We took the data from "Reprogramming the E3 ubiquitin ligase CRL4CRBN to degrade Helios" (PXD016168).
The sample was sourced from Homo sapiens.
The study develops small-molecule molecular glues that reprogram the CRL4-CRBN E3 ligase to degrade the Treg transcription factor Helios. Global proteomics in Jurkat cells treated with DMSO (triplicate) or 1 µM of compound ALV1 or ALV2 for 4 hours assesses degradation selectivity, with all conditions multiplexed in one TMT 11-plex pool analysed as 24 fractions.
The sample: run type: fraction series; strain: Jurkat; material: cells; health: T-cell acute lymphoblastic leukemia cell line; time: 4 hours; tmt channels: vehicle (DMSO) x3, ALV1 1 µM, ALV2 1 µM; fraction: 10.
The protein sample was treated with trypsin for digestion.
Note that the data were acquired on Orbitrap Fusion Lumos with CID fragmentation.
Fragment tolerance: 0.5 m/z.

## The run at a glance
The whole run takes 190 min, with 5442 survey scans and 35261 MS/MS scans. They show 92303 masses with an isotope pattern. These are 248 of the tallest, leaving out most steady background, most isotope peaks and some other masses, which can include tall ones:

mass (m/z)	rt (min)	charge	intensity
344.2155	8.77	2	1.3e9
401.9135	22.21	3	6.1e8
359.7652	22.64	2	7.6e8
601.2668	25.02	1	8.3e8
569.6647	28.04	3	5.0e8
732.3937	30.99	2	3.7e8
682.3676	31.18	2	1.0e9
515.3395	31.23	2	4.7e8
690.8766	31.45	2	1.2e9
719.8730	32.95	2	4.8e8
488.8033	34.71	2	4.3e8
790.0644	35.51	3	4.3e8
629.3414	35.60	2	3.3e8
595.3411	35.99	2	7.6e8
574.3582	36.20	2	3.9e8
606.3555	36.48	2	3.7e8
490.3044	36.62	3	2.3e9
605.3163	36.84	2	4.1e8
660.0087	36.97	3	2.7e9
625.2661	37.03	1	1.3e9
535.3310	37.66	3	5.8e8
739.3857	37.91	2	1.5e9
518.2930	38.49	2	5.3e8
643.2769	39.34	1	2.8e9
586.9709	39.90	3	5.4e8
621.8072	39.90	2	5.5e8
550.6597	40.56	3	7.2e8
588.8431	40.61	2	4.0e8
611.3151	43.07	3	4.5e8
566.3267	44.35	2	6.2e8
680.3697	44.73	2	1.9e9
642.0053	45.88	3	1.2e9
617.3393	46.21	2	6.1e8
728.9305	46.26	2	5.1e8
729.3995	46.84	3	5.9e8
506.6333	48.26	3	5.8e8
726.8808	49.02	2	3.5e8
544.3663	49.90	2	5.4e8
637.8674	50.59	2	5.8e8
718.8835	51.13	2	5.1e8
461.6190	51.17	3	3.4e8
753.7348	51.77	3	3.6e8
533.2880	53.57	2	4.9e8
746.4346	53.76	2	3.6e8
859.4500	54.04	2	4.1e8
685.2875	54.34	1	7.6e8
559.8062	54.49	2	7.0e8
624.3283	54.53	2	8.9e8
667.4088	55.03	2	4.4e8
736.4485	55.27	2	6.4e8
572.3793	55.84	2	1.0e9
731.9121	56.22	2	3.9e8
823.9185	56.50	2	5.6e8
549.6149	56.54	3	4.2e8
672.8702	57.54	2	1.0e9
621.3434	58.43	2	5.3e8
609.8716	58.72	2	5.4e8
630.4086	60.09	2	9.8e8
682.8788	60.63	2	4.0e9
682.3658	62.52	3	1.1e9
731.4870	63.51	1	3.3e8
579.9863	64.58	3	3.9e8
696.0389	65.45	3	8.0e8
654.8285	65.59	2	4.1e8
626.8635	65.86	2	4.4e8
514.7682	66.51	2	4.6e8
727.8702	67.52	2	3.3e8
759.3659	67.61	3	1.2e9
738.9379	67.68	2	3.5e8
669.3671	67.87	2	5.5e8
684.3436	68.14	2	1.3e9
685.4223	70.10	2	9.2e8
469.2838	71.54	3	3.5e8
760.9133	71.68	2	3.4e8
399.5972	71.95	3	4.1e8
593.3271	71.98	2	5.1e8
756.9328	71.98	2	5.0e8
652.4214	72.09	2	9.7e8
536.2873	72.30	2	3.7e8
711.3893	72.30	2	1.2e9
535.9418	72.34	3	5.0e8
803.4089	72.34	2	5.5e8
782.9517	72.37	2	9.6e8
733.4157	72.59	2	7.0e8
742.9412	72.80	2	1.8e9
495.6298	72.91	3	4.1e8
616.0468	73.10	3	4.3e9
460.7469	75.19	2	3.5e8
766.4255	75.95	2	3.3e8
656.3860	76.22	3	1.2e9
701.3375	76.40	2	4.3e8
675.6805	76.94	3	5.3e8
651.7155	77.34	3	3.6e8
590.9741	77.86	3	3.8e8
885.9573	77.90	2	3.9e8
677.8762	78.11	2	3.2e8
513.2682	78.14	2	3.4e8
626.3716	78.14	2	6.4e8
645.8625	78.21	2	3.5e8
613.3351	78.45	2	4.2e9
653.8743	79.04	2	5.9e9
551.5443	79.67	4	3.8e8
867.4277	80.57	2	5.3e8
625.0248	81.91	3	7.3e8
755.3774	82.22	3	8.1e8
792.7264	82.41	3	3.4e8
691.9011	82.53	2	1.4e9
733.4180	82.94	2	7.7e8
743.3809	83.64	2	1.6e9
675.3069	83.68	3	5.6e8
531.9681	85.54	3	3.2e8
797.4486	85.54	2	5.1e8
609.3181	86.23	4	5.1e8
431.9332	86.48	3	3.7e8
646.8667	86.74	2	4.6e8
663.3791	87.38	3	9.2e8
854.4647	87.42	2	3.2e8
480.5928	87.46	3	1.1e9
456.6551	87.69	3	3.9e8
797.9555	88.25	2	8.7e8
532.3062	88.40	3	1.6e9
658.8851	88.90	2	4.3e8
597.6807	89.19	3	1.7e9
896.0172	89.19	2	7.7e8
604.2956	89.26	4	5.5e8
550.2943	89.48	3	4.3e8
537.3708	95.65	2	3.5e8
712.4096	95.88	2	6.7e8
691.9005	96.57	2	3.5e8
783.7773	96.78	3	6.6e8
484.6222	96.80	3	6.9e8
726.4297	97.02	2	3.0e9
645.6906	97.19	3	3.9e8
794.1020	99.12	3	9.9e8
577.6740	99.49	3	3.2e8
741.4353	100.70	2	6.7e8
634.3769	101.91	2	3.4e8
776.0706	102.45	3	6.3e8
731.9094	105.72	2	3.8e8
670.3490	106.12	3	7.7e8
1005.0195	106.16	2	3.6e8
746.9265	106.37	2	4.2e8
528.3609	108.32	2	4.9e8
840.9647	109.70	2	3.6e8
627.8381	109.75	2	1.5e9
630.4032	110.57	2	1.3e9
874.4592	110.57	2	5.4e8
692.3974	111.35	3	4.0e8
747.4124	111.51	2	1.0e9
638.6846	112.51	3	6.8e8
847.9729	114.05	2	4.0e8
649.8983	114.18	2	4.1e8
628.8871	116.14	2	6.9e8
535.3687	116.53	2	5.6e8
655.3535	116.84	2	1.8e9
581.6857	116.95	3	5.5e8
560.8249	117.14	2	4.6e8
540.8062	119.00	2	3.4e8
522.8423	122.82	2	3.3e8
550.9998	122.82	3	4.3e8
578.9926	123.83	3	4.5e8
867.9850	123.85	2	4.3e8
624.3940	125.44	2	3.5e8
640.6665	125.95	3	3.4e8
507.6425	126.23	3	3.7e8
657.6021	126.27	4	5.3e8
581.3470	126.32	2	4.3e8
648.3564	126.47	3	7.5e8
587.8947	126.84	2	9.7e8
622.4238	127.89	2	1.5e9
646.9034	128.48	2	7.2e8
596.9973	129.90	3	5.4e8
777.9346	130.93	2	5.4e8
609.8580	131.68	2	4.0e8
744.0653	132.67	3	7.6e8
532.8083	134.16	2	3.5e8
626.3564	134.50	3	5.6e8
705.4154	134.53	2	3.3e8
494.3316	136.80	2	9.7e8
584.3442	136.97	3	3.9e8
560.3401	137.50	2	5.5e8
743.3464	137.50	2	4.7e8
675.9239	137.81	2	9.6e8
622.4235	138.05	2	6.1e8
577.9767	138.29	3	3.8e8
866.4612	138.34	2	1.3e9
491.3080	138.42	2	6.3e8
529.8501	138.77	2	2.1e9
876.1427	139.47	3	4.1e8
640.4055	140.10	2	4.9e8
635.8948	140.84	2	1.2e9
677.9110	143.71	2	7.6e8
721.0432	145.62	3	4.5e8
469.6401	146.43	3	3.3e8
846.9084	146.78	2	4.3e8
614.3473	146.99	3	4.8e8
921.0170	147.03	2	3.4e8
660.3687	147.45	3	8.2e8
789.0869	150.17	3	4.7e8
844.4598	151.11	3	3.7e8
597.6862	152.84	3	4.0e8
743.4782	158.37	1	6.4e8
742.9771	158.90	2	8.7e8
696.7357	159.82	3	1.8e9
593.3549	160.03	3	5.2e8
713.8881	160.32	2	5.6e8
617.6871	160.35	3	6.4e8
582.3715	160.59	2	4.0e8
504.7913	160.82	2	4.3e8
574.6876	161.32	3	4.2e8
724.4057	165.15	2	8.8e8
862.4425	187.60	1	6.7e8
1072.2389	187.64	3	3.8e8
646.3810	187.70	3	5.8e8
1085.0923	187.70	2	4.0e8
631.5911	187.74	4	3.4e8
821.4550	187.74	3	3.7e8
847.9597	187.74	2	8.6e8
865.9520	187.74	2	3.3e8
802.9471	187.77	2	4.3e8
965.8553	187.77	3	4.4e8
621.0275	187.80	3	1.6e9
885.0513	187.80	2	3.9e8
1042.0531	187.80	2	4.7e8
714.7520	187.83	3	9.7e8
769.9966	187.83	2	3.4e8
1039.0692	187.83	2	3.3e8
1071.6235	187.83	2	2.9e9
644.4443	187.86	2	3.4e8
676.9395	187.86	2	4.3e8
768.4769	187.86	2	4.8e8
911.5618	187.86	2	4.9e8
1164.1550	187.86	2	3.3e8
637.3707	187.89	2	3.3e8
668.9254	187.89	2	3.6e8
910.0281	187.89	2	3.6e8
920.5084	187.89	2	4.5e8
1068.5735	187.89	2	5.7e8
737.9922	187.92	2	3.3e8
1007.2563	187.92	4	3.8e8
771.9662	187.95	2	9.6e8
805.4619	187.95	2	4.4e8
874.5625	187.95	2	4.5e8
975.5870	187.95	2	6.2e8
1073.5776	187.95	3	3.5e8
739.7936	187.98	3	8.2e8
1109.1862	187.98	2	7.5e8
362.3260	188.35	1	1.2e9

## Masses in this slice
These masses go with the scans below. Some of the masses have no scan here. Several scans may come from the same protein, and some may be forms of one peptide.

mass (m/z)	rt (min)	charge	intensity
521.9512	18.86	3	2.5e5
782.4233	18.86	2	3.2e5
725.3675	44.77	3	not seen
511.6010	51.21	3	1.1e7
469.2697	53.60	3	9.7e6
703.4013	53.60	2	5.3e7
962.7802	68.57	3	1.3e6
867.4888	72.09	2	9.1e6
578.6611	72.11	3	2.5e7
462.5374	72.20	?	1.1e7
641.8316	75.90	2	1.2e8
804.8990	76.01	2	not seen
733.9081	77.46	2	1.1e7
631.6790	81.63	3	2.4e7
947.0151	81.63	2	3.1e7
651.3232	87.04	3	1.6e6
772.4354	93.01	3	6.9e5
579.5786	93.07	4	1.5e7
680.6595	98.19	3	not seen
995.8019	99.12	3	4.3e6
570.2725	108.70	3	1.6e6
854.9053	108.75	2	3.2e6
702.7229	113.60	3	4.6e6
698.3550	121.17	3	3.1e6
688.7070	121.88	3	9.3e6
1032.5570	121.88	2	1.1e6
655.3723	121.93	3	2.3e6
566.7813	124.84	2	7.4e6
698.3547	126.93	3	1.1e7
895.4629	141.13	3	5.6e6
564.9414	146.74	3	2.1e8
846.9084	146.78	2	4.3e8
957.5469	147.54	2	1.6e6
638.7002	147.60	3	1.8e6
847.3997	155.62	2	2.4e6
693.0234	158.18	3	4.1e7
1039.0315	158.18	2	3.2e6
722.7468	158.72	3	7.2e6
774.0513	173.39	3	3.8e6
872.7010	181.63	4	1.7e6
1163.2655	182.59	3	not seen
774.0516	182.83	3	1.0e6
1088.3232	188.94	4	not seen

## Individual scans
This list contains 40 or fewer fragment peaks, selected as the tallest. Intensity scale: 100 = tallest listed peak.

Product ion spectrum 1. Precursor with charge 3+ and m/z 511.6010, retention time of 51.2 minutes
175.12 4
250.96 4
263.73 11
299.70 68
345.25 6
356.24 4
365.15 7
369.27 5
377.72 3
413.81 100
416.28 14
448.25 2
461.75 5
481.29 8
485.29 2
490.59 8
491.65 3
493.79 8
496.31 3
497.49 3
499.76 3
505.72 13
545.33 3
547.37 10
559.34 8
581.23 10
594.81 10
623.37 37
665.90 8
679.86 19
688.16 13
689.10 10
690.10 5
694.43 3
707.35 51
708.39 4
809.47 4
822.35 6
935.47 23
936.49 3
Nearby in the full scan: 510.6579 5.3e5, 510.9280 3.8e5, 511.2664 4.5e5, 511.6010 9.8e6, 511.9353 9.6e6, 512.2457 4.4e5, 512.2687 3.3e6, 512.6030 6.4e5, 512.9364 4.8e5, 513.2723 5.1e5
Call: [TMT6plex]-RPDLDC[Carbamidomethyl]MAGLR
Reliability: confident
From: Centrosomal protein of 78 kDa (CEP78, Q5JTW2)
Annotation: 413.81 -> b5^2+; 299.70 -> b3^2+; 707.35 -> y6; 623.37 -> b9^2+; 935.47 -> y8; 679.86 -> b10^2+; 416.28 -> y4; 505.72 -> prec-18^3+; 547.37 -> y5; 594.81 -> b8^2+; 559.34 -> b7^2+; 493.79 -> b6^2+; 822.35 -> y7; 345.25 -> y3; 356.24 -> b4^2+; 708.39 -> y6 M+1; 809.47 -> b5-17; 175.12 -> y1; 936.49 -> y8 M+1; 694.43 -> b4-17

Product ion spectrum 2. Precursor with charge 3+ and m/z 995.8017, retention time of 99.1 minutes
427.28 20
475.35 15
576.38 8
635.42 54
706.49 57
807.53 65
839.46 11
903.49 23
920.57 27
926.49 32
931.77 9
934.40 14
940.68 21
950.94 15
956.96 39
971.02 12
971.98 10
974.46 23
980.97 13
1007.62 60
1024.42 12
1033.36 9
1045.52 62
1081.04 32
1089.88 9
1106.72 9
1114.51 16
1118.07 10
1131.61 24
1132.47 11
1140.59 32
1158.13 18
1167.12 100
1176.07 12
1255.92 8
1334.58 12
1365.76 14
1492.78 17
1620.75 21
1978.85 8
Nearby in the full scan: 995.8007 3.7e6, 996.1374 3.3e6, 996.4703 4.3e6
Call: [TMT6plex]-GGSY[Phospho]TQAASSDSAQGSDVSLTAC[Carbamidomethyl]K[TMT6plex]V
Reliability: likely
Close rivals: [TMT6plex]-GGS[Phospho]YTQAASSDSAQGSDVSLTAC[Carbamidomethyl]K[TMT6plex]V - unlikely
From: HLA class I histocompatibility antigen, A alpha chain (HLA-A, P04439)
Annotation (best match): 1167.12 -> b22-18^2+; 807.53 -> y5; 1045.52 -> b8; 1007.62 -> y7; 706.49 -> y4; 635.42 -> y3; 1140.59 -> b21^2+; 1081.04 -> b20-18^2+; 920.57 -> y6; 1131.61 -> b21-18^2+; 974.46 -> b7; 903.49 -> b6; 1620.75 -> b14; 940.68 -> b17^2+; 1492.78 -> b13; 1114.51 -> b9-18; 475.35 -> y2; 1365.76 -> y11; 980.97 -> b18-18^2+; 1024.42 -> b19-18^2+; 1176.07 -> b22^2+; 971.02 -> y17^2+; 1334.58 -> b11; 839.46 -> b15^2+; 1089.88 -> b20^2+; 1106.72 -> y8; 1033.36 -> b19^2+ or y19-18^2+; 1978.85 -> b18; 1255.92 -> b23^2+

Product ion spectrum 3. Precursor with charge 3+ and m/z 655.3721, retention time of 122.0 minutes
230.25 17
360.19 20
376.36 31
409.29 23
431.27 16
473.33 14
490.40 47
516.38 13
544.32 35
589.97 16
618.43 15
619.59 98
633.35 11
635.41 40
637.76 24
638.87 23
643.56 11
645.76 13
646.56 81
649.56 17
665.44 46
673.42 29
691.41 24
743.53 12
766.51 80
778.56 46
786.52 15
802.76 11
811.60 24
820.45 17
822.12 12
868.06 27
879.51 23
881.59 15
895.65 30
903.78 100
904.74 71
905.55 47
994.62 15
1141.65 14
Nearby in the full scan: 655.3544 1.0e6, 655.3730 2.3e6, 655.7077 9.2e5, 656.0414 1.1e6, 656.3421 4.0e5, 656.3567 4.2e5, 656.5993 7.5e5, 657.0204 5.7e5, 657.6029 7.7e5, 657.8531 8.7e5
Call: [TMT6plex]-LNSELWK[TMT6plex]PESFR
Reliability: confident
From: Lysine-specific demethylase 3A (KDM3A, Q9Y4C1)
Annotation: 646.56 -> y8^2+; 665.44 -> b7^2+; 778.56 -> b9^2+; 635.41 -> y5; 544.32 -> b3; 895.65 -> b11^2+; 673.42 -> b4; 811.60 -> y11^2+; 409.29 -> y3; 649.56 -> prec-18^3+; 589.97 -> y7^2+; 618.43 -> y5-17; 786.52 -> b5; 516.38 -> a3; 822.12 -> b10^2+

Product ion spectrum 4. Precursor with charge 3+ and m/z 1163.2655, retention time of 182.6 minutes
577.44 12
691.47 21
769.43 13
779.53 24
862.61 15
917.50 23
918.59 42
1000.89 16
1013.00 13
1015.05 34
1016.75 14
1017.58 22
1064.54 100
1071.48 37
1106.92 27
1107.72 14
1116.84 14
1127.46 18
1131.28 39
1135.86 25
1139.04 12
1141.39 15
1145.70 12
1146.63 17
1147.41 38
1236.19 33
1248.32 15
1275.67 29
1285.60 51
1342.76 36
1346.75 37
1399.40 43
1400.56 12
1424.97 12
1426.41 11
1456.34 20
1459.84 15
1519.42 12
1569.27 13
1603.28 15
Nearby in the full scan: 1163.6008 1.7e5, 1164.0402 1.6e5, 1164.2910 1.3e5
Call: [TMT6plex]-PVAHIDQFTADM[Oxidation]LGSAELAEEVNLNGSGK[TMT6plex]
Reliability: probable
From: T-complex protein 1 subunit delta (CCT4, P50991)
Annotation: 1285.60 -> b22^2+; 1399.40 -> b24^2+; 918.59 -> y7; 1346.75 -> y11; 1071.48 -> b18^2+; 1342.76 -> b23^2+; 1015.05 -> b17^2+; 1236.19 -> b21^2+; 1275.67 -> y10; 1106.92 -> b19^2+; 1017.58 -> y8; 691.47 -> y5; 1456.34 -> b25^2+; 1146.63 -> y9; 1459.84 -> y12; 862.61 -> b6 or b14-18^2+; 1116.84 -> y20-18^2+; 1519.42 -> b27-18^2+; 577.44 -> y4

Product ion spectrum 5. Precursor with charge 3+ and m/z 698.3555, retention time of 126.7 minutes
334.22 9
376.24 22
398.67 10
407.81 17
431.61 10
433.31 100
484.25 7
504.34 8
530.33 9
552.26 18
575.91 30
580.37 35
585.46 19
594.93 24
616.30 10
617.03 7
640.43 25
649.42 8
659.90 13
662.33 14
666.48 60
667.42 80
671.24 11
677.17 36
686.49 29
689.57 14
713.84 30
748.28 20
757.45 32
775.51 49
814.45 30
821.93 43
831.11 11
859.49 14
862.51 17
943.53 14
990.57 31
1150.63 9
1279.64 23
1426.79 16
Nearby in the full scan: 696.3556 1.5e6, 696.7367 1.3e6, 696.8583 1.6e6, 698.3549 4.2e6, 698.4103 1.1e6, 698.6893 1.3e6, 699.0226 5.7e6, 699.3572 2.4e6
Call: [TMT6plex]-MLSTLSQC[Carbamidomethyl]EFSM[Oxidation]GK[TMT6plex]
Reliability: confident
From: THO complex subunit 7 (THOC7, Q6I9Y2)
Annotation: 433.31 -> y2; 667.42 -> y4; 775.51 -> b5; 821.93 -> b12-18^2+; 580.37 -> y3; 757.45 -> b11^2+ or b5-18; 990.57 -> b7; 814.45 -> y5; 713.84 -> b10^2+; 575.91 -> b8^2+; 640.43 -> b9^2+; 1279.64 -> b9; 376.24 -> y1; 748.28 -> b11-18^2+; 552.26 -> y7^2+; 407.81 -> y5^2+; 862.51 -> b6; 1426.79 -> b10; 943.53 -> y6; 859.49 -> b13^2+; 662.33 -> b4; 659.90 -> y9^2+; 831.11 -> b12^2+; 616.30 -> y8^2+; 1150.63 -> b8; 334.22 -> y4^2+; 649.42 -> y4-18

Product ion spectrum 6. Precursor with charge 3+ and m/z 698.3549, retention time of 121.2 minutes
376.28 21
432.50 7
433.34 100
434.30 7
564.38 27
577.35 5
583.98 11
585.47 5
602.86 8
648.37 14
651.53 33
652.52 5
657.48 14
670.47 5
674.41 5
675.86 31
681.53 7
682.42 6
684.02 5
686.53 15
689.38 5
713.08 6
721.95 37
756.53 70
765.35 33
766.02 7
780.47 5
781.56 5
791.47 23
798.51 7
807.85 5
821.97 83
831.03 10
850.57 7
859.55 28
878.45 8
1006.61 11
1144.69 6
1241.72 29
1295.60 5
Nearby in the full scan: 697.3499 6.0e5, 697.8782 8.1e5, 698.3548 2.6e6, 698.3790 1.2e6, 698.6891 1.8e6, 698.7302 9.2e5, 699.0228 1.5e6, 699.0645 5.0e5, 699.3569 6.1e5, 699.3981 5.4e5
The same precursor as scan 5, but 6 min earlier. A modification may sit on another residue here, which would move the fragments between the two sites. Shared peaks include that scan's b12^2+, y1 and y2.
Call: [TMT6plex]-M[Oxidation]LSTLSQC[Carbamidomethyl]EFSMGK[TMT6plex]
Reliability: confident
From: THO complex subunit 7 (THOC7, Q6I9Y2)
Annotation: 433.34 -> y2; 821.97 -> b12-18^2+; 756.53 -> b11-18^2+; 721.95 -> b10^2+; 765.35 -> b11^2+; 651.53 -> y4; 564.38 -> y3; 791.47 -> b5; 376.28 -> y1; 648.37 -> b9^2+; 583.98 -> b8^2+; 1006.61 -> b7; 831.03 -> b12^2+; 878.45 -> b6; 798.51 -> y5; 434.30 -> y2 M+1; 713.08 -> b10-18^2+; 577.35 -> b3; 1295.60 -> b9; 652.52 -> y4 M+1; 780.47 -> y5-18

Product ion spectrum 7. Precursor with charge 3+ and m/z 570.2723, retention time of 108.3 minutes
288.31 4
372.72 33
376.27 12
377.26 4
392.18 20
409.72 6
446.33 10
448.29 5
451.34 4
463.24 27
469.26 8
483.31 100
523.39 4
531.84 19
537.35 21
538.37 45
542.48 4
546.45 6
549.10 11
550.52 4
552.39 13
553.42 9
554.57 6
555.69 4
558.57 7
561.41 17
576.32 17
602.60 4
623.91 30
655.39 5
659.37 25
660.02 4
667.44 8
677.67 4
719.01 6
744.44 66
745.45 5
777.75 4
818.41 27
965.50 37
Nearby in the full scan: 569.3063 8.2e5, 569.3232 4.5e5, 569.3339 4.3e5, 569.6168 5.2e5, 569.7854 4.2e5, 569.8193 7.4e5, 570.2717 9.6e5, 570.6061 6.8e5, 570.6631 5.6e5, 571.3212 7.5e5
Call: [TMT6plex]-FDYYM[Oxidation]PAIAGC[Carbamidomethyl]R
Reliability: confident
From: Adenosine deaminase (ADA, P00813)
Annotation: 483.31 -> b5^2+; 744.44 -> y7; 965.50 -> b5; 372.72 -> y7^2+; 623.91 -> b8^2+; 463.24 -> y4; 818.41 -> b4; 659.37 -> b9^2+; 392.18 -> y3; 531.84 -> b6^2+; 576.32 -> y5; 446.33 -> y8^2+; 655.39 -> b3; 745.45 -> y7 M+1

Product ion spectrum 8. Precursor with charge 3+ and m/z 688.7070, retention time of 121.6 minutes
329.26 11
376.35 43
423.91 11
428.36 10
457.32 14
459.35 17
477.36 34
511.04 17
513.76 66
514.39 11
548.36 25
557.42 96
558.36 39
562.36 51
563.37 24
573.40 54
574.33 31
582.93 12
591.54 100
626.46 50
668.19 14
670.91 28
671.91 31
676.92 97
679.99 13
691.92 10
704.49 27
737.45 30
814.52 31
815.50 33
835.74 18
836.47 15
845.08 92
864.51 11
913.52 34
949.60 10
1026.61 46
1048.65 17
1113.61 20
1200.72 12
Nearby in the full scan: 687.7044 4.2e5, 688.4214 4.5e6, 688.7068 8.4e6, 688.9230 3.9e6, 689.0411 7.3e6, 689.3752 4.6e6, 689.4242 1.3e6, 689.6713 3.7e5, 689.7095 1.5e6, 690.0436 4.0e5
Call: [TMT6plex]-QSLPEEISSC[Carbamidomethyl]LNTK[TMT6plex]
Reliability: confident
From: Lysine-specific demethylase 3A (KDM3A, Q9Y4C1)
Annotation: 591.54 -> y3; 557.42 -> b8^2+; 845.08 -> b13^2+; 513.76 -> b7^2+; 573.40 -> y3-18; 1026.61 -> b7; 376.35 -> y1; 913.52 -> b6; 477.36 -> y2; 671.91 -> b10-18^2+; 737.45 -> b11^2+; 704.49 -> y4; 548.36 -> b8-18^2+; 1113.61 -> b8; 511.04 -> y7-18^2+; 459.35 -> y2-18; 457.32 -> b6^2+; 1200.72 -> b9; 864.51 -> y5; 428.36 -> b2-17

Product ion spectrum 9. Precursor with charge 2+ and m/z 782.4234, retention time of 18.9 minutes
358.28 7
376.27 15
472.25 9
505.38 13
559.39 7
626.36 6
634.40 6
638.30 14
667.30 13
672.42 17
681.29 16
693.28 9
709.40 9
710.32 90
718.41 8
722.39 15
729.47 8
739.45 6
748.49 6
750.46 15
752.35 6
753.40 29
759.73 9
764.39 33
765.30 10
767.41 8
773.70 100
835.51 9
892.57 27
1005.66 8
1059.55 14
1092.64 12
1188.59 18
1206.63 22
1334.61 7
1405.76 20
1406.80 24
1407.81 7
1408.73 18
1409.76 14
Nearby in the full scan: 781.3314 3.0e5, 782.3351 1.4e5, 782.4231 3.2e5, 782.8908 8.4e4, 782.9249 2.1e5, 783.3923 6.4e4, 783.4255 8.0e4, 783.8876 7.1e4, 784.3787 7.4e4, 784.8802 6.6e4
Call: [TMT6plex]-QNSLGSNEEK[TMT6plex]
Reliability: confident
From: WW domain-binding protein 4 (WBP4, O75554)
Annotation: 773.70 -> prec-18^2+; 892.57 -> y6; 1206.63 -> y9; 1188.59 -> b9; 672.42 -> b4; 376.27 -> y1; 1059.55 -> b8; 505.38 -> y2; 1092.64 -> y8; 472.25 -> b2; 835.51 -> y5; 1005.66 -> y7; 729.47 -> b5; 559.39 -> b3; 748.49 -> y4; 634.40 -> y3

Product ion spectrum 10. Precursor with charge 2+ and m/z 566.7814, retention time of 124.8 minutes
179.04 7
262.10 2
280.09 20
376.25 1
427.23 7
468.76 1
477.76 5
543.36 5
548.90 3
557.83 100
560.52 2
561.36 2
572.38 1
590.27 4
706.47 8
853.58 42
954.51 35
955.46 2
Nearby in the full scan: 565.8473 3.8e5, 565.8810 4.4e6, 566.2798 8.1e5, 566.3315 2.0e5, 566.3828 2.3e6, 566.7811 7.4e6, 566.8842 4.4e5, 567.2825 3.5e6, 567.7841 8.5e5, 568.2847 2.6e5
Call: [TMT6plex]-ALEYFTC[Carbamidomethyl]
Reliability: confident
From: Superkiller complex protein 3 (SKIC3, Q6PGP7)
Annotation: 557.83 -> prec-18^2+; 853.58 -> b5; 954.51 -> b6; 280.09 -> y2; 706.47 -> b4; 179.04 -> y1; 427.23 -> y3; 543.36 -> b3; 590.27 -> y4; 955.46 -> b6 M+1; 262.10 -> y2-18

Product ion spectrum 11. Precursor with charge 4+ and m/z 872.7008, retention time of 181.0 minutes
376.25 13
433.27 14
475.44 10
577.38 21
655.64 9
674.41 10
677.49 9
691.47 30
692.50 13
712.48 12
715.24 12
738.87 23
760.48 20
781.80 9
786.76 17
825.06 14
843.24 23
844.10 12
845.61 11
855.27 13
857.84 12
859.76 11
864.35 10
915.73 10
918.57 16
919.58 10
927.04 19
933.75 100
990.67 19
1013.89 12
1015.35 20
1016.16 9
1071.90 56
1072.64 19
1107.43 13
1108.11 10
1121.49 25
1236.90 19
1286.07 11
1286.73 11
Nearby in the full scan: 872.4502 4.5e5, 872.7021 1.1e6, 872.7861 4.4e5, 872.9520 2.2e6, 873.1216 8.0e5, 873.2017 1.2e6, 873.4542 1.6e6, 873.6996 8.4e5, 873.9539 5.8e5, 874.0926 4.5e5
Same neutral mass as scan 4, in a different charge state, but 2 min earlier. The peaks in common include scan 4's b17^2+, b18^2+, b22^2+, y4, y5 and y7.
Call: [TMT6plex]-PVAHIDQFTADM[Oxidation]LGSAELAEEVNLNGSGK[TMT6plex]
Reliability: probable
From: T-complex protein 1 subunit delta (CCT4, P50991)
Annotation: 1071.90 -> b18^2+; 691.47 -> y5; 843.24 -> b13^2+; 577.38 -> y4; 1015.35 -> b17^2+; 990.67 -> b7; 918.57 -> y7; 433.27 -> y2; 1107.43 -> b19^2+; 376.25 -> y1; 692.50 -> y5 M+1; 1286.07 -> b22^2+; 919.58 -> y7 M+1; 655.64 -> b10^2+

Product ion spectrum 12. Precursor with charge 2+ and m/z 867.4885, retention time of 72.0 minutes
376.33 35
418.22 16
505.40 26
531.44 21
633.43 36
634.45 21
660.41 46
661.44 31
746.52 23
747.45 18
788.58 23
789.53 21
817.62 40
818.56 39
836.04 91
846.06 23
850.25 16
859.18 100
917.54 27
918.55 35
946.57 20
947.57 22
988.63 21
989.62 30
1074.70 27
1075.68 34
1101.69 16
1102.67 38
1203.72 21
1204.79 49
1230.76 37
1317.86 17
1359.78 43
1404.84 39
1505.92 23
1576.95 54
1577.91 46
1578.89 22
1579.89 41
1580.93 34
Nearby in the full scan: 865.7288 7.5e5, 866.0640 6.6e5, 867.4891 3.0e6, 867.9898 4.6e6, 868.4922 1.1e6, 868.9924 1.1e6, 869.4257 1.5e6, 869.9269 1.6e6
Call: [TMT6plex]-TSIEQEALQEK[TMT6plex]
Reliability: confident
From: Centrosomal protein of 78 kDa (CEP78, Q5JTW2)
Annotation: 660.41 -> b4; 817.62 -> y5; 633.43 -> y3; 376.33 -> y1; 917.54 -> b6; 1074.70 -> y7; 505.40 -> y2; 746.52 -> y4; 788.58 -> b5; 988.63 -> b7; 531.44 -> b3; 1203.72 -> y8; 946.57 -> y6; 418.22 -> b2; 1101.69 -> b8

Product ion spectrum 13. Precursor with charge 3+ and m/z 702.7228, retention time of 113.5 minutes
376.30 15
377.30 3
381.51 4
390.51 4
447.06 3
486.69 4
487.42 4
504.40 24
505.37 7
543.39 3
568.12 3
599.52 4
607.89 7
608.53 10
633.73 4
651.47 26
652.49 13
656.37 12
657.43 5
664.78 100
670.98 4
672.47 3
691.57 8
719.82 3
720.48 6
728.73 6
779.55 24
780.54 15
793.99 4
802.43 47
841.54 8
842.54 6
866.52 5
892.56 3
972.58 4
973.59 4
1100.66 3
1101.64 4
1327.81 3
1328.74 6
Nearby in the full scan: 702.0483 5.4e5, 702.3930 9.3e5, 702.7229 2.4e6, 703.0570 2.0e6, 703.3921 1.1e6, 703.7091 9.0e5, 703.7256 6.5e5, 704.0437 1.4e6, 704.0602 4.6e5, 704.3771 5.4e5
Call: [TMT6plex]-QNALGQMQNIQFQK[TMT6plex]
Reliability: confident
From: Centrosomal protein of 78 kDa (CEP78, Q5JTW2)
Annotation: 664.78 -> b10^2+; 651.47 -> y3; 779.55 -> y4; 504.40 -> y2; 780.54 -> y4 M+1; 376.30 -> y1; 652.49 -> y3 M+1; 656.37 -> b4; 841.54 -> b6; 505.37 -> y2 M+1; 607.89 -> b9^2+; 657.43 -> b4 M+1; 972.58 -> b7; 390.51 -> y4^2+; 447.06 -> y5^2+; 1100.66 -> b8; 892.56 -> y5; 1327.81 -> b10; 543.39 -> b3; 377.30 -> y1 M+1; 568.12 -> y7^2+

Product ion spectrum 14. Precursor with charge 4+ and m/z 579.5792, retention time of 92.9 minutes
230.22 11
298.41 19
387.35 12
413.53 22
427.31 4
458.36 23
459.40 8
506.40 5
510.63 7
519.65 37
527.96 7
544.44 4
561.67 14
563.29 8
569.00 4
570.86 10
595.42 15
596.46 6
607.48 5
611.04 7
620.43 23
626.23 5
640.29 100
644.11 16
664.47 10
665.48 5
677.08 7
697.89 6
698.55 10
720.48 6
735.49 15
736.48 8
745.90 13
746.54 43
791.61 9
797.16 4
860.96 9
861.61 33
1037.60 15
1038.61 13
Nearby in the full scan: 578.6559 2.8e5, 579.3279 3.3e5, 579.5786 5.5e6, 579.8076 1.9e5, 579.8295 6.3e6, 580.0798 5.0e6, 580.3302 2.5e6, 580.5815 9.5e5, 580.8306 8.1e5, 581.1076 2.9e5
Call: [TMT6plex]-YLTGAWK[TMT6plex]PDTEHAVIR
Reliability: confident
From: Adenosine deaminase (ADA, P00813)
Annotation: 640.29 -> b7^2+; 519.65 -> y9^2+; 458.36 -> y4; 620.43 -> b12^3+; 413.53 -> y7^2+; 298.41 -> y5^2+; 644.11 -> b13^3+; 1037.60 -> y9; 735.49 -> b5; 595.42 -> y5; 745.90 -> b9^2+; 1038.61 -> y9 M+1; 387.35 -> y3; 664.47 -> b4; 860.96 -> b11^2+; 459.40 -> y4 M+1; 736.48 -> b5 M+1; 596.46 -> y5 M+1; 697.89 -> y10^2+; 506.40 -> b2; 665.48 -> b4 M+1; 607.48 -> b3

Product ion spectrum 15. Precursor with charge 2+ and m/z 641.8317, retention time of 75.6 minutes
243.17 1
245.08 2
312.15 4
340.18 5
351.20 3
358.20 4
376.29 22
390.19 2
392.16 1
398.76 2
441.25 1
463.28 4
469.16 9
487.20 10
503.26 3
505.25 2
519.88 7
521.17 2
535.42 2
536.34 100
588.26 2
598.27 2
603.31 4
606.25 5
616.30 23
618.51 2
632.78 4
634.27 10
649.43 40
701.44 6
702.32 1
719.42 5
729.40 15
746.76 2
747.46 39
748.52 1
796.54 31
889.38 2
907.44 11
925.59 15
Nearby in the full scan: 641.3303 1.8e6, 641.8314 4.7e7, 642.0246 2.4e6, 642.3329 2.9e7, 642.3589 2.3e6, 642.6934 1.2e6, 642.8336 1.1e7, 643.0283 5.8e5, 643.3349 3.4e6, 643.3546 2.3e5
Call: EDIEFIC[Carbamidomethyl]K[TMT6plex]
Reliability: confident
From: T-complex protein 1 subunit delta (CCT4, P50991)
Annotation: 536.34 -> y2; 649.43 -> y3; 747.46 -> b6; 796.54 -> y4; 616.30 -> b5-18; 376.29 -> y1; 925.59 -> y5; 729.40 -> b6-18; 907.44 -> b7; 634.27 -> b5; 487.20 -> b4; 469.16 -> b4-18; 519.88 -> y6^2+; 719.42 -> a6; 606.25 -> a5; 340.18 -> b3-18; 463.28 -> y5^2+; 358.20 -> b3; 632.78 -> prec-18^2+; 245.08 -> b2; 889.38 -> b7-18; 748.52 -> b6 M+1

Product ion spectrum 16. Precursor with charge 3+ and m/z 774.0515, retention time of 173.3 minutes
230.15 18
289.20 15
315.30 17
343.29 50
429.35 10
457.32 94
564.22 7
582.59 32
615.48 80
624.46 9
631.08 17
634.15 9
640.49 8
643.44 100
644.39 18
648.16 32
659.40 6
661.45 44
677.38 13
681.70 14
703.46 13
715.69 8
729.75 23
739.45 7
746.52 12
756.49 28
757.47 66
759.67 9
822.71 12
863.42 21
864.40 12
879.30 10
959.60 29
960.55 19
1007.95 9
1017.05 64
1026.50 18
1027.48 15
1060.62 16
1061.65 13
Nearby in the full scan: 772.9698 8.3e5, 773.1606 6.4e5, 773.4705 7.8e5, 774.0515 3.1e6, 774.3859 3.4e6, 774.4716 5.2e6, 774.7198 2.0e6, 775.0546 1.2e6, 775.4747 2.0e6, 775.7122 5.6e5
Call: [TMT6plex]-PSILGFDTPHYWLC[Carbamidomethyl]DNR
Reliability: confident
From: Lysine-specific demethylase 3A (KDM3A, Q9Y4C1)
Annotation: 582.59 -> y8^2+; 648.16 -> b10^2+; 959.60 -> b7; 729.75 -> b11^2+ or y11-18^2+; 863.42 -> y6; 960.55 -> b7 M+1; 1026.50 -> y7; 631.08 -> y9^2+; 1060.62 -> b8; 289.20 -> y2; 681.70 -> y10^2+; 677.38 -> y5; 1061.65 -> b8 M+1; 864.40 -> y6 M+1; 822.71 -> b12^2+; 879.30 -> b13^2+; 640.49 -> b4; 564.22 -> y4; 659.40 -> y5-18

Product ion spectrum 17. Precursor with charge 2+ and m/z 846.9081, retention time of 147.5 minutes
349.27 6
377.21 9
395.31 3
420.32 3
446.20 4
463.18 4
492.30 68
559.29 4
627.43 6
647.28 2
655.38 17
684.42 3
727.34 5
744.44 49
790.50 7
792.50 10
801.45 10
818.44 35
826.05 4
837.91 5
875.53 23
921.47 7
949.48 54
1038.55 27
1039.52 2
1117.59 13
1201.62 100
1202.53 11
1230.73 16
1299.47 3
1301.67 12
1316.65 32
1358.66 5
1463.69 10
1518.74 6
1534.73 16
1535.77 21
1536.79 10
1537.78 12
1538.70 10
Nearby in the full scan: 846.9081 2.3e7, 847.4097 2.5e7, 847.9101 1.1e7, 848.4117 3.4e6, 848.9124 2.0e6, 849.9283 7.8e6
Against scan 7, the neutral mass is about 15.99 Da lighter. Shared peaks include that scan's b3, b4, y4 and y7. Moved by the same mass: scan 7's b5 to 949.48.
Call: [TMT6plex]-FDYYMPAIAGC[Carbamidomethyl]R
Reliability: confident
From: Adenosine deaminase (ADA, P00813)
Annotation: 1201.62 -> y10; 492.30 -> b2; 949.48 -> b5; 744.44 -> y7; 818.44 -> b4; 1316.65 -> y11; 1038.55 -> y9; 875.53 -> y8; 655.38 -> b3; 1230.73 -> b8; 1117.59 -> b7; 1301.67 -> b9; 1202.53 -> y10 M+1; 801.45 -> b4-17; 377.21 -> b1; 921.47 -> a5; 790.50 -> a4; 627.43 -> a3; 1518.74 -> b11; 349.27 -> a1; 727.34 -> y7-17; 1358.66 -> b10; 837.91 -> prec-18^2+; 463.18 -> y4; 446.20 -> y4-17; 559.29 -> y5-17; 1299.47 -> y11-17; 647.28 -> y6; 1039.52 -> y9 M+1

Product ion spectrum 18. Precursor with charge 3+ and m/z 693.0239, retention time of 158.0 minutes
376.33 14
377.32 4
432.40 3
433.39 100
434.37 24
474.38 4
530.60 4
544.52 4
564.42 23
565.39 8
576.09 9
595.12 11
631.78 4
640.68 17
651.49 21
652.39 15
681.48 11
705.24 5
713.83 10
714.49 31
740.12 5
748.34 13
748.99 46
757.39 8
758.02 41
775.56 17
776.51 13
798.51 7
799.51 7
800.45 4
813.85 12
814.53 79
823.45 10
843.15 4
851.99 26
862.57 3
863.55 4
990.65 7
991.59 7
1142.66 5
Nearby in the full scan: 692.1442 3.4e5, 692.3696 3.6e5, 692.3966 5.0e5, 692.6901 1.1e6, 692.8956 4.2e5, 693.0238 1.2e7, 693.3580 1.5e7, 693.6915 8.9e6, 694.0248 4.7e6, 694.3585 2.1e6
Compared with scan 6, this peptide measures about 15.99 Da lighter. Recurring here: that scan's y1, y2, y3, y4 and y5. Moved by the same mass, divided by the ion's charge: scan 6's b5 to 775.56, b6 to 862.57, b7 to 990.65, b8^2+ to 576.09, b9^2+ to 640.68.
Call: [TMT6plex]-MLSTLSQC[Carbamidomethyl]EFSMGK[TMT6plex]
Reliability: confident
From: THO complex subunit 7 (THOC7, Q6I9Y2)
Annotation: 433.39 -> y2; 434.37 -> y2 M+1; 564.42 -> y3; 651.49 -> y4; 640.68 -> b9^2+; 775.56 -> b5; 376.33 -> y1; 748.34 -> b11-18^2+; 713.83 -> b10^2+; 576.09 -> b8^2+; 757.39 -> b11^2+; 565.39 -> y3 M+1; 990.65 -> b7; 798.51 -> y5; 377.32 -> y1 M+1; 544.52 -> y7^2+; 474.38 -> b2; 862.57 -> b6

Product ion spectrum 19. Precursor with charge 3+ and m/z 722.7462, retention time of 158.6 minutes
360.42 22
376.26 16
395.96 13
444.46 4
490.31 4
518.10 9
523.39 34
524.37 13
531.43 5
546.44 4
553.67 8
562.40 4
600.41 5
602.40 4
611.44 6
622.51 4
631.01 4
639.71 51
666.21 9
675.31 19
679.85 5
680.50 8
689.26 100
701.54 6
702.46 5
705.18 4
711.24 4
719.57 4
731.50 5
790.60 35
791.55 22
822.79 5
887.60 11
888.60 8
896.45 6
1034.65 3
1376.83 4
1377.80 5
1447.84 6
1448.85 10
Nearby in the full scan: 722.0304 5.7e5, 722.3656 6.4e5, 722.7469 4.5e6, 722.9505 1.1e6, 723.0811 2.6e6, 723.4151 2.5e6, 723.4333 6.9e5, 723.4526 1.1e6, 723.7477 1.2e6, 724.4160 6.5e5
Call: [TMT6plex]-TVTSLGVM[Oxidation]ADGVAPVFK[TMT6plex]
Reliability: confident
From: WW domain-binding protein 4 (WBP4, O75554)
Annotation: 689.26 -> b12^2+; 639.71 -> b11^2+; 790.60 -> y5; 523.39 -> y2; 360.42 -> y4^2+; 791.55 -> y5 M+1; 376.26 -> y1; 524.37 -> y2 M+1; 395.96 -> y5^2+; 887.60 -> b7; 518.10 -> b8^2+; 553.67 -> b9^2+; 701.54 -> y4-18; 1447.84 -> b13; 600.41 -> b4-18; 731.50 -> b5; 679.85 -> b12-18^2+; 822.79 -> b15^2+; 622.51 -> y3; 719.57 -> y4; 1376.83 -> b12; 1034.65 -> b8

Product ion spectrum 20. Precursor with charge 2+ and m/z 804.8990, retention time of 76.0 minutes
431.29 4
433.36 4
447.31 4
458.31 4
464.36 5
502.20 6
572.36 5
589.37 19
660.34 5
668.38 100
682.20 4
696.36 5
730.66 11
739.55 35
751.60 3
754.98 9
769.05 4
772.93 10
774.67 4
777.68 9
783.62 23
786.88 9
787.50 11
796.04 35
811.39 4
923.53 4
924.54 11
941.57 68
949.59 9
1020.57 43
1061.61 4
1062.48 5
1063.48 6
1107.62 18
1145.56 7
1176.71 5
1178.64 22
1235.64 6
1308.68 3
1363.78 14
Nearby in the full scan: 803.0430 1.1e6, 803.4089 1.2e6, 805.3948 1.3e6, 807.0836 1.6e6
Call: [TMT6plex]-AYGM[Oxidation]PPSASAGQNL
Reliability: confident
From: Adenosine deaminase (ADA, P00813)
Annotation: 668.38 -> b4; 941.57 -> y10; 1020.57 -> b8; 796.04 -> prec-18^2+; 1178.64 -> b10; 589.37 -> y6; 1107.62 -> b9; 1363.78 -> b12; 924.54 -> y10-17; 949.59 -> b7; 1145.56 -> y12; 1235.64 -> b11; 502.20 -> y5; 464.36 -> b2; 660.34 -> y7; 572.36 -> y6-17; 923.53 -> y10-18; 431.29 -> y4; 447.31 -> b2-17; 1308.68 -> y13

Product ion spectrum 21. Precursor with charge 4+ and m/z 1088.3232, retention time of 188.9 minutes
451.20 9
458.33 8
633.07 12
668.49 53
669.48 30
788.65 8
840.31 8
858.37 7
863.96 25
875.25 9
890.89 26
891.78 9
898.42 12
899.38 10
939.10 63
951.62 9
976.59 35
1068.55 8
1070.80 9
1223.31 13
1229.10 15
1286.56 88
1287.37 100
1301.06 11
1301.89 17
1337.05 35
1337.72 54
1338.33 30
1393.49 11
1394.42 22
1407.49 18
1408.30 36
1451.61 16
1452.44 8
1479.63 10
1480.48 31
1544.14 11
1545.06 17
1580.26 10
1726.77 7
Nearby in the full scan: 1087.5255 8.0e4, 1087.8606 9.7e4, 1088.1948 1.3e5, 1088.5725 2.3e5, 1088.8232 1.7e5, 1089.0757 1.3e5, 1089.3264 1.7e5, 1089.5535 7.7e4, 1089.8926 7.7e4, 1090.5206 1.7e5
Call: [TMT6plex]-VEPIPWNQAEGDLTPDEVVALVGQGLQEGERDFGVK[TMT6plex]
Reliability: probable
From: Adenosine deaminase (ADA, P00813)
Annotation: 1286.56 -> y22^2+; 939.10 -> b15^2+; 668.49 -> b4; 1337.05 -> y23^2+; 669.48 -> b4 M+1; 1394.42 -> b24^2+; 1301.89 -> b22^2+; 1229.10 -> y21-17^2+ or y21-18^2+; 633.07 -> y9^2+ or b9^2+; 1393.49 -> y10 or b10; 1544.14 -> y27^2+; 1479.63 -> y26^2+ or b26^2+; 951.62 -> b6; 875.25 -> y14^2+; 840.31 -> b13^2+

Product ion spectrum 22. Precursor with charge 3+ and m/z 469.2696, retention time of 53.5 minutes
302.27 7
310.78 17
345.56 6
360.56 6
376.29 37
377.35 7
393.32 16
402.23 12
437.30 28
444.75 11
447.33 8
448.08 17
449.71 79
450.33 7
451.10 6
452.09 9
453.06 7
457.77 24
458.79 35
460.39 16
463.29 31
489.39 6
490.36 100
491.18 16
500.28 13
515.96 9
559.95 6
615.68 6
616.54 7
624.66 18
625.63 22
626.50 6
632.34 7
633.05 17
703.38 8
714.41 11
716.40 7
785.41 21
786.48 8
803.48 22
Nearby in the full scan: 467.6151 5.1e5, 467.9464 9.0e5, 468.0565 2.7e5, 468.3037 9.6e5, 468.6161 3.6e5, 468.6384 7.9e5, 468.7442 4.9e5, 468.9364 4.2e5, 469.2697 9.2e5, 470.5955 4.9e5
Call: [TMT6plex]-DLEESINK[TMT6plex]
Reliability: confident
From: CLIP-associating protein 1 (CLASP1, Q7Z460)
Annotation: 490.36 -> y2; 449.71 -> b6-18^2+; 376.29 -> y1; 458.79 -> b6^2+; 463.29 -> prec-18^3+; 803.48 -> b5; 785.41 -> b5-18; 491.18 -> y2 M+1; 393.32 -> b5-18^2+; 402.23 -> b5^2+; 515.96 -> b7^2+; 786.48 -> b5-18 M+1; 302.27 -> y3^2+; 716.40 -> b4; 377.35 -> y1 M+1

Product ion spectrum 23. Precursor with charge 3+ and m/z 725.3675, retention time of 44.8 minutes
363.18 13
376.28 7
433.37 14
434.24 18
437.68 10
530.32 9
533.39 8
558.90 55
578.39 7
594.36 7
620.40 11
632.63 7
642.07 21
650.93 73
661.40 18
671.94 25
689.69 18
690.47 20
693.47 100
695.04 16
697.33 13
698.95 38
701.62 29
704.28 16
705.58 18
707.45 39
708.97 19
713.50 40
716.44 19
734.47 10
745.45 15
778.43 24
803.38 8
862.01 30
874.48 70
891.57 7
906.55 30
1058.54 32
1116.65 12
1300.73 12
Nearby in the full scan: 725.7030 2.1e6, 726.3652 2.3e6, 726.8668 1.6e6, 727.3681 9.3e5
Call: [TMT6plex]-ANN[Deamidated]SQEPSPQLASSVASTR
Reliability: possible
Close rivals: [TMT6plex]-AN[Deamidated]NSQEPSPQLASSVASTR - possible
From: PDZ and LIM domain protein 5 (PDLIM5, Q96HC4)
Annotation (best match): 650.93 -> y13^2+; 874.48 -> b6; 558.90 -> y11^2+; 707.45 -> y7; 698.95 -> b11^2+; 1058.54 -> b8; 862.01 -> b15-18^2+; 906.55 -> b16^2+; 778.43 -> y8; 642.07 -> y13-18^2+ or b10^2+; 434.24 -> y4; 745.45 -> b5; 363.18 -> y3; 1116.65 -> y11; 1300.73 -> y13; 620.40 -> y6; 734.47 -> b12^2+; 530.32 -> b3; 533.39 -> y5; 891.57 -> y9; 578.39 -> b9^2+

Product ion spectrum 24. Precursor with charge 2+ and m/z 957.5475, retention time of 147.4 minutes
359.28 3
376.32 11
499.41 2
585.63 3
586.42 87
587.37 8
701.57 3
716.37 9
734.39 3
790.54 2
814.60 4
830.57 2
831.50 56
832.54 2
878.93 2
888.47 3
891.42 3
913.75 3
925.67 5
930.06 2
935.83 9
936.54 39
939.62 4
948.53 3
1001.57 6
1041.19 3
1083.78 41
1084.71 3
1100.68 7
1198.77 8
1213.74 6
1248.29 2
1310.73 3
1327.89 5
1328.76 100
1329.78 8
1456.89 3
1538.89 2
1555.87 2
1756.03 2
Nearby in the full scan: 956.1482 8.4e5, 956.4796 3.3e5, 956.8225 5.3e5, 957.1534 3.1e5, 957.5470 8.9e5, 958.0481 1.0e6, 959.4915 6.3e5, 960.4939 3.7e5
Call: [TMT6plex]-EVEEN[Deamidated]GIVLDPLK[TMT6plex]
Reliability: confident
From: Ceramide transfer protein (CERT1, Q9Y5P4)
Annotation: 1328.76 -> b10; 586.42 -> y3; 831.50 -> b5; 1083.78 -> y8; 376.32 -> y1; 716.37 -> b4; 1329.78 -> b10 M+1; 1198.77 -> y9; 587.37 -> b3; 1100.68 -> b8; 1001.57 -> b7; 1213.74 -> b9; 1327.89 -> y10; 814.60 -> y5; 701.57 -> y4; 948.53 -> prec-18^2+; 913.75 -> y6; 1084.71 -> y8 M+1; 1456.89 -> y11; 888.47 -> b6; 832.54 -> b5 M+1; 1555.87 -> y12

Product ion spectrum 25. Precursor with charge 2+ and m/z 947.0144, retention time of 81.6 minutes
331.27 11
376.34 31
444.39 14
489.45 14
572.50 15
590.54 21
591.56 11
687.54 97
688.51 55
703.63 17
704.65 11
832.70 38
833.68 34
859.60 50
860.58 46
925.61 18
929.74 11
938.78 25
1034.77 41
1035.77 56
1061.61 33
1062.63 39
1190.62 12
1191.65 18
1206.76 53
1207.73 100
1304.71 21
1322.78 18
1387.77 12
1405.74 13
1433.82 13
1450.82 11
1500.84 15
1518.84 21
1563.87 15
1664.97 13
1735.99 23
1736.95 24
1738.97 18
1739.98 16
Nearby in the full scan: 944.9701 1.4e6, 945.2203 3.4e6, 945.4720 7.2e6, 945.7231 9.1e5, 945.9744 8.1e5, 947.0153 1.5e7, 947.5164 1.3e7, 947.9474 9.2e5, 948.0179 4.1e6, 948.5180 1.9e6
Call: [TMT6plex]-TIQDGDSDELTIK[TMT6plex]
Reliability: confident
From: Lysine-specific demethylase 3A (KDM3A, Q9Y4C1)
Annotation: 687.54 -> b4; 688.51 -> b4 M+1; 1206.76 -> y9; 859.60 -> b6; 1034.77 -> y7; 832.70 -> y5; 1061.61 -> b8; 376.34 -> y1; 590.54 -> y3; 1304.71 -> y10-17; 703.63 -> y4; 1500.84 -> b12-17; 572.50 -> b3; 489.45 -> y2; 444.39 -> b2; 1387.77 -> b11-17; 1190.62 -> b9; 331.27 -> b1; 591.56 -> y3 M+1

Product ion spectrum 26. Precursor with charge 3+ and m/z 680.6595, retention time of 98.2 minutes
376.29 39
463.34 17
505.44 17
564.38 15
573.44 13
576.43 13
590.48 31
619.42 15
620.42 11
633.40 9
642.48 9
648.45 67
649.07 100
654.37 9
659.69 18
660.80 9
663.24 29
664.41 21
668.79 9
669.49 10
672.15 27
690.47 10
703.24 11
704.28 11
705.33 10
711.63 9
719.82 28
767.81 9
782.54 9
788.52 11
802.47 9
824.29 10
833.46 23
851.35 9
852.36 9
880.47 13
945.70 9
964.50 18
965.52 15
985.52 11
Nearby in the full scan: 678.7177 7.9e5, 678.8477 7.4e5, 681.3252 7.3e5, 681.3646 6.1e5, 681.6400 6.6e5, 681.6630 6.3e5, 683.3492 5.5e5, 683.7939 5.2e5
Call: not identified

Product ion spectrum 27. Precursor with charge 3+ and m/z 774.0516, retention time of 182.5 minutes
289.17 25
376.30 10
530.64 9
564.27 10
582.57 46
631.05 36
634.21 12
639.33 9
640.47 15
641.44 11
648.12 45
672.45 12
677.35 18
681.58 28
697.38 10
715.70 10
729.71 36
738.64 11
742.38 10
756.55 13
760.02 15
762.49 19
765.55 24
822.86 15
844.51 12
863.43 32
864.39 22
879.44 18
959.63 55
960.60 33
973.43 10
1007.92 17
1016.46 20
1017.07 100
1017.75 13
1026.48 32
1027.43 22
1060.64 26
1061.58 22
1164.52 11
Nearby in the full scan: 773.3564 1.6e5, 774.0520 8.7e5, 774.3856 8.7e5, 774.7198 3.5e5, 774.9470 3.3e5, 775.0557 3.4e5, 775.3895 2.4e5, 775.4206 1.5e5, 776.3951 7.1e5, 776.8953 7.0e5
Same precursor as scan 16, but 9 min later. Shared peaks include that scan's y2, y4, y5, y6, y7, y8^2+, y9^2+ and y10^2+.
Call: [TMT6plex]-PSILGFDTPHYWLC[Carbamidomethyl]DNR
Reliability: confident
From: Lysine-specific demethylase 3A (KDM3A, Q9Y4C1)
Annotation: 582.57 -> y8^2+; 648.12 -> b10^2+; 729.71 -> b11^2+; 631.05 -> y9^2+; 863.43 -> y6; 1026.48 -> y7; 681.58 -> y10^2+; 1060.64 -> b8; 289.17 -> y2; 864.39 -> y6 M+1; 1027.43 -> y7 M+1; 1016.46 -> b15^2+; 879.44 -> b13^2+; 677.35 -> y5; 822.86 -> b12^2+; 640.47 -> b4; 844.51 -> b6; 672.45 -> y10-18^2+; 697.38 -> b5; 564.27 -> y4

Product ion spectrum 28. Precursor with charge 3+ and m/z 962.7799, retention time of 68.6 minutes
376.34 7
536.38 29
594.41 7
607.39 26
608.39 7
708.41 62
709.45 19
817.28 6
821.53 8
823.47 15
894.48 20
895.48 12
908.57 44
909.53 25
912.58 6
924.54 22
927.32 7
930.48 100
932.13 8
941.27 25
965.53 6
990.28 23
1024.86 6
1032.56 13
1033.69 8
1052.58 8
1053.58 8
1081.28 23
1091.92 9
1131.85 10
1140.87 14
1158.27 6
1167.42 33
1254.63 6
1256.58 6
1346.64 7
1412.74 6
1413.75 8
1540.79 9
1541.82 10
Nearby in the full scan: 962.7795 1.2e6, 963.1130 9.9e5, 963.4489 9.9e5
Call: [TMT6plex]-GGSYTQAASSDSAQGS[Phospho]DVSLTAC[Carbamidomethyl]K[TMT6plex]
Reliability: probable
From: HLA class I histocompatibility antigen, A alpha chain (HLA-A, P04439)
Annotation: 930.48 -> prec-98^3+; 708.41 -> y4; 908.57 -> y6; 1167.42 -> b22-18^2+; 536.38 -> y2; 607.39 -> y3; 909.53 -> y6 M+1; 941.27 -> b18-98^2+; 990.28 -> b18^2+; 1081.28 -> b20-18^2+; 894.48 -> b7; 709.45 -> y4 M+1; 823.47 -> b6; 1140.87 -> b21^2+; 1032.56 -> y18^2+; 895.48 -> b7 M+1; 1541.82 -> b14 M+1; 1091.92 -> b21-98^2+; 1540.79 -> b14; 1052.58 -> b9; 821.53 -> y5; 376.34 -> y1; 608.39 -> y3 M+1; 1346.64 -> y10; 594.41 -> b4; 1254.63 -> b11; 965.53 -> b8; 1412.74 -> b13; 817.28 -> y13^2+; 912.58 -> y16-98^2+

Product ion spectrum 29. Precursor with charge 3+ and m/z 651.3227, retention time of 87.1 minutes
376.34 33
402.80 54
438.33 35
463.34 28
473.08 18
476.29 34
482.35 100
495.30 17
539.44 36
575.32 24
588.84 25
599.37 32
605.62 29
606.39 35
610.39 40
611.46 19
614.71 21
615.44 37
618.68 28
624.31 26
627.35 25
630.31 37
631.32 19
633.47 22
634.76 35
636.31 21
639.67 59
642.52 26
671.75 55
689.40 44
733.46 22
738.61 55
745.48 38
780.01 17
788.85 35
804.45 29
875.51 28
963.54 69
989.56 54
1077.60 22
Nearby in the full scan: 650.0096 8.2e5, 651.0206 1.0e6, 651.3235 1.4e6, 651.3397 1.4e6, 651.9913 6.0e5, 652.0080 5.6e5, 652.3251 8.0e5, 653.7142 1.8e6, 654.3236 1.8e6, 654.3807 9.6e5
Call: [TMT6plex]-IM[Oxidation]DQAANPQYVWDR
Reliability: confident
From: CLIP-associating protein 1 (CLASP1, Q7Z460)
Annotation: 482.35 -> y7^2+; 963.54 -> y7; 738.61 -> y5 or b11^2+; 989.56 -> b7; 689.40 -> b10^2+; 610.39 -> y10^2+; 539.44 -> y8^2+; 476.29 -> y3; 804.45 -> b5; 875.51 -> b6; 575.32 -> y4; 733.46 -> b4; 1077.60 -> y8; 495.30 -> b7^2+

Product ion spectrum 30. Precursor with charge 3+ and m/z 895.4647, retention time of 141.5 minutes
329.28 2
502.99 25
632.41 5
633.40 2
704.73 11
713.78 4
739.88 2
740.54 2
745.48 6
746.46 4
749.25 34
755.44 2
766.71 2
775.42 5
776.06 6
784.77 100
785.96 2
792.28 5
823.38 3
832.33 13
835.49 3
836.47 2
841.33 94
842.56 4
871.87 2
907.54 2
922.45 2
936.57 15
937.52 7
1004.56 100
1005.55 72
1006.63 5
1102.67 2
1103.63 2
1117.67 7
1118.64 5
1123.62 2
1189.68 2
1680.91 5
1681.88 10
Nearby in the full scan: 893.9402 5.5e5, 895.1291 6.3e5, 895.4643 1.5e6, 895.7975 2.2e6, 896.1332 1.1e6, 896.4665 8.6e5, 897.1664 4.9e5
Call: [TMT6plex]-VSSSSGTTPFSSAAALPPGSYASLGR
Reliability: probable
From: CLIP-associating protein 1 (CLASP1, Q7Z460)
Annotation: 784.77 -> b15^2+; 1004.56 -> y10; 841.33 -> b16^2+; 1005.55 -> y10 M+1; 749.25 -> b14^2+; 502.99 -> y10^2+; 936.57 -> b8; 832.33 -> b16-18^2+ or b16-17^2+; 704.73 -> b13-18^2+; 1117.67 -> y11; 937.52 -> b8 M+1; 1118.64 -> y11 M+1; 775.42 -> b15-18^2+; 1680.91 -> b16; 835.49 -> b7; 907.54 -> y9; 329.28 -> b1; 836.47 -> b7 M+1

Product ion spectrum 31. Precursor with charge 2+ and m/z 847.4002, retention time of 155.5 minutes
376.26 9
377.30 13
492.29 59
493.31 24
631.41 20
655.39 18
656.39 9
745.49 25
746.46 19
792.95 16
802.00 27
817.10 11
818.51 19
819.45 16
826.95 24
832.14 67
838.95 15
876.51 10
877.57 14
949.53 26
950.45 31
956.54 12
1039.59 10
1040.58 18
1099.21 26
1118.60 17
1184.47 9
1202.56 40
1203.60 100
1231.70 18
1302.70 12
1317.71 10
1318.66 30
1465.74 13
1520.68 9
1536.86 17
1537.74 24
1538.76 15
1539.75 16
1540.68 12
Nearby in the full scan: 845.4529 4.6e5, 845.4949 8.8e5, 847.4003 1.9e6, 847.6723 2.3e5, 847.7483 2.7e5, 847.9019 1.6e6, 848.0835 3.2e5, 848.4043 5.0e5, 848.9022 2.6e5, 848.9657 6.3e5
Call: no reliable match

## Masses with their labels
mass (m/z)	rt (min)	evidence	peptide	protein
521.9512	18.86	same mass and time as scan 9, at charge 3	[TMT6plex]-QNSLGSNEEK[TMT6plex]	WBP4
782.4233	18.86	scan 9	[TMT6plex]-QNSLGSNEEK[TMT6plex]	WBP4
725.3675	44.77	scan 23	[TMT6plex]-ANN[Deamidated]SQEPSPQLASSVASTR (site uncertain)	PDLIM5
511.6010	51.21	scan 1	[TMT6plex]-RPDLDC[Carbamidomethyl]MAGLR	CEP78
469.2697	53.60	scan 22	[TMT6plex]-DLEESINK[TMT6plex]	CLASP1
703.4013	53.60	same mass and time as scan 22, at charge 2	[TMT6plex]-DLEESINK[TMT6plex]	CLASP1
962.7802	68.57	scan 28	[TMT6plex]-GGSYTQAASSDSAQGS[Phospho]DVSLTAC[Carbamidomethyl]K[TMT6plex]	HLA-A
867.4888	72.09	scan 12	[TMT6plex]-TSIEQEALQEK[TMT6plex]	CEP78
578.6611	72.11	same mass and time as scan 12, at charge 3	[TMT6plex]-TSIEQEALQEK[TMT6plex]	CEP78
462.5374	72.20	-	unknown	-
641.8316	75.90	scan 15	EDIEFIC[Carbamidomethyl]K[TMT6plex]	CCT4
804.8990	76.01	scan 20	[TMT6plex]-AYGM[Oxidation]PPSASAGQNL	ADA
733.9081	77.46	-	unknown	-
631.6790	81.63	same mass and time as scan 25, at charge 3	[TMT6plex]-TIQDGDSDELTIK[TMT6plex]	KDM3A
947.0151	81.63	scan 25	[TMT6plex]-TIQDGDSDELTIK[TMT6plex]	KDM3A
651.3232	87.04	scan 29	[TMT6plex]-IM[Oxidation]DQAANPQYVWDR	CLASP1
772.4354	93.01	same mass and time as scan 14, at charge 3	[TMT6plex]-YLTGAWK[TMT6plex]PDTEHAVIR	ADA
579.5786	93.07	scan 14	[TMT6plex]-YLTGAWK[TMT6plex]PDTEHAVIR	ADA
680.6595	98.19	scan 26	unknown	-
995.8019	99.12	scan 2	[TMT6plex]-GGSY[Phospho]TQAASSDSAQGSDVSLTAC[Carbamidomethyl]K[TMT6plex]V (site uncertain)	HLA-A
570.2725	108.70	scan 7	[TMT6plex]-FDYYM[Oxidation]PAIAGC[Carbamidomethyl]R	ADA
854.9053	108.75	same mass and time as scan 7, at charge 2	[TMT6plex]-FDYYM[Oxidation]PAIAGC[Carbamidomethyl]R	ADA
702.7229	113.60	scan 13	[TMT6plex]-QNALGQMQNIQFQK[TMT6plex]	CEP78
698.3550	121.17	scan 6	[TMT6plex]-M[Oxidation]LSTLSQC[Carbamidomethyl]EFSMGK[TMT6plex]	THOC7
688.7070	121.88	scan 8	[TMT6plex]-QSLPEEISSC[Carbamidomethyl]LNTK[TMT6plex]	KDM3A
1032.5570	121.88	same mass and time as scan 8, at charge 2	[TMT6plex]-QSLPEEISSC[Carbamidomethyl]LNTK[TMT6plex]	KDM3A
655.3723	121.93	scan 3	[TMT6plex]-LNSELWK[TMT6plex]PESFR	KDM3A
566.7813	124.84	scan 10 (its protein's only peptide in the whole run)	[TMT6plex]-ALEYFTC[Carbamidomethyl]	SKIC3 (rests on one peptide)
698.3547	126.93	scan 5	[TMT6plex]-MLSTLSQC[Carbamidomethyl]EFSM[Oxidation]GK[TMT6plex]	THOC7
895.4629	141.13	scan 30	[TMT6plex]-VSSSSGTTPFSSAAALPPGSYASLGR	CLASP1
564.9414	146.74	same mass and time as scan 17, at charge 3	[TMT6plex]-FDYYMPAIAGC[Carbamidomethyl]R	ADA
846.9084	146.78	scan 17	[TMT6plex]-FDYYMPAIAGC[Carbamidomethyl]R	ADA
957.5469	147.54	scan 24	[TMT6plex]-EVEEN[Deamidated]GIVLDPLK[TMT6plex]	CERT1
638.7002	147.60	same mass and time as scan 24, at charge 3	[TMT6plex]-EVEEN[Deamidated]GIVLDPLK[TMT6plex]	CERT1
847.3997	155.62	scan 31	unknown	-
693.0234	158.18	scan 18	[TMT6plex]-MLSTLSQC[Carbamidomethyl]EFSMGK[TMT6plex]	THOC7
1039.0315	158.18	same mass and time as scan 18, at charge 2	[TMT6plex]-MLSTLSQC[Carbamidomethyl]EFSMGK[TMT6plex]	THOC7
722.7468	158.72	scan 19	[TMT6plex]-TVTSLGVM[Oxidation]ADGVAPVFK[TMT6plex]	WBP4
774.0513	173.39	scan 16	[TMT6plex]-PSILGFDTPHYWLC[Carbamidomethyl]DNR	KDM3A
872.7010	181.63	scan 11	[TMT6plex]-PVAHIDQFTADM[Oxidation]LGSAELAEEVNLNGSGK[TMT6plex]	CCT4
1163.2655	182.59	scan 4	[TMT6plex]-PVAHIDQFTADM[Oxidation]LGSAELAEEVNLNGSGK[TMT6plex]	CCT4
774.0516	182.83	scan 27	[TMT6plex]-PSILGFDTPHYWLC[Carbamidomethyl]DNR	KDM3A
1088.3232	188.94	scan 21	[TMT6plex]-VEPIPWNQAEGDLTPDEVVALVGQGLQEGERDFGVK[TMT6plex]	ADA

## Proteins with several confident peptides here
- Scans 1, 12 and 13: 3 peptides of Centrosomal protein of 78 kDa (CEP78, Q5JTW2). These scans cover residues 220-230, 452-462 and 589-602 of its 689 residues.
- Scans 2 and 28: 2 peptides of HLA class I histocompatibility antigen, A alpha chain (HLA-A, P04439). These scans cover residues 341-365 of its 365 residues.
- Scans 3, 8, 16, 25 and 27: 4 peptides of Lysine-specific demethylase 3A (KDM3A, Q9Y4C1). These scans cover residues 340-353, 934-950, 985-996 and 1149-1161 of its 1321 residues.
- Scans 4, 11 and 15: 2 peptides of T-complex protein 1 subunit delta (CCT4, P50991). These scans cover residues 331-338 and 344-372 of its 539 residues.
- Scans 7, 14, 17, 20 and 21: 4 peptides of Adenosine deaminase (ADA, P00813). These scans cover residues 65-76, 112-147, 267-282 and 350-363 of its 363 residues.
- Scans 9 and 19: 2 peptides of WW domain-binding protein 4 (WBP4, O75554). These scans cover residues 275-284 and 341-357 of its 376 residues.
- Scans 22, 29 and 30: 3 peptides of CLIP-associating protein 1 (CLASP1, Q7Z460). These scans cover residues 118-131, 319-326 and 614-639 of its 1538 residues.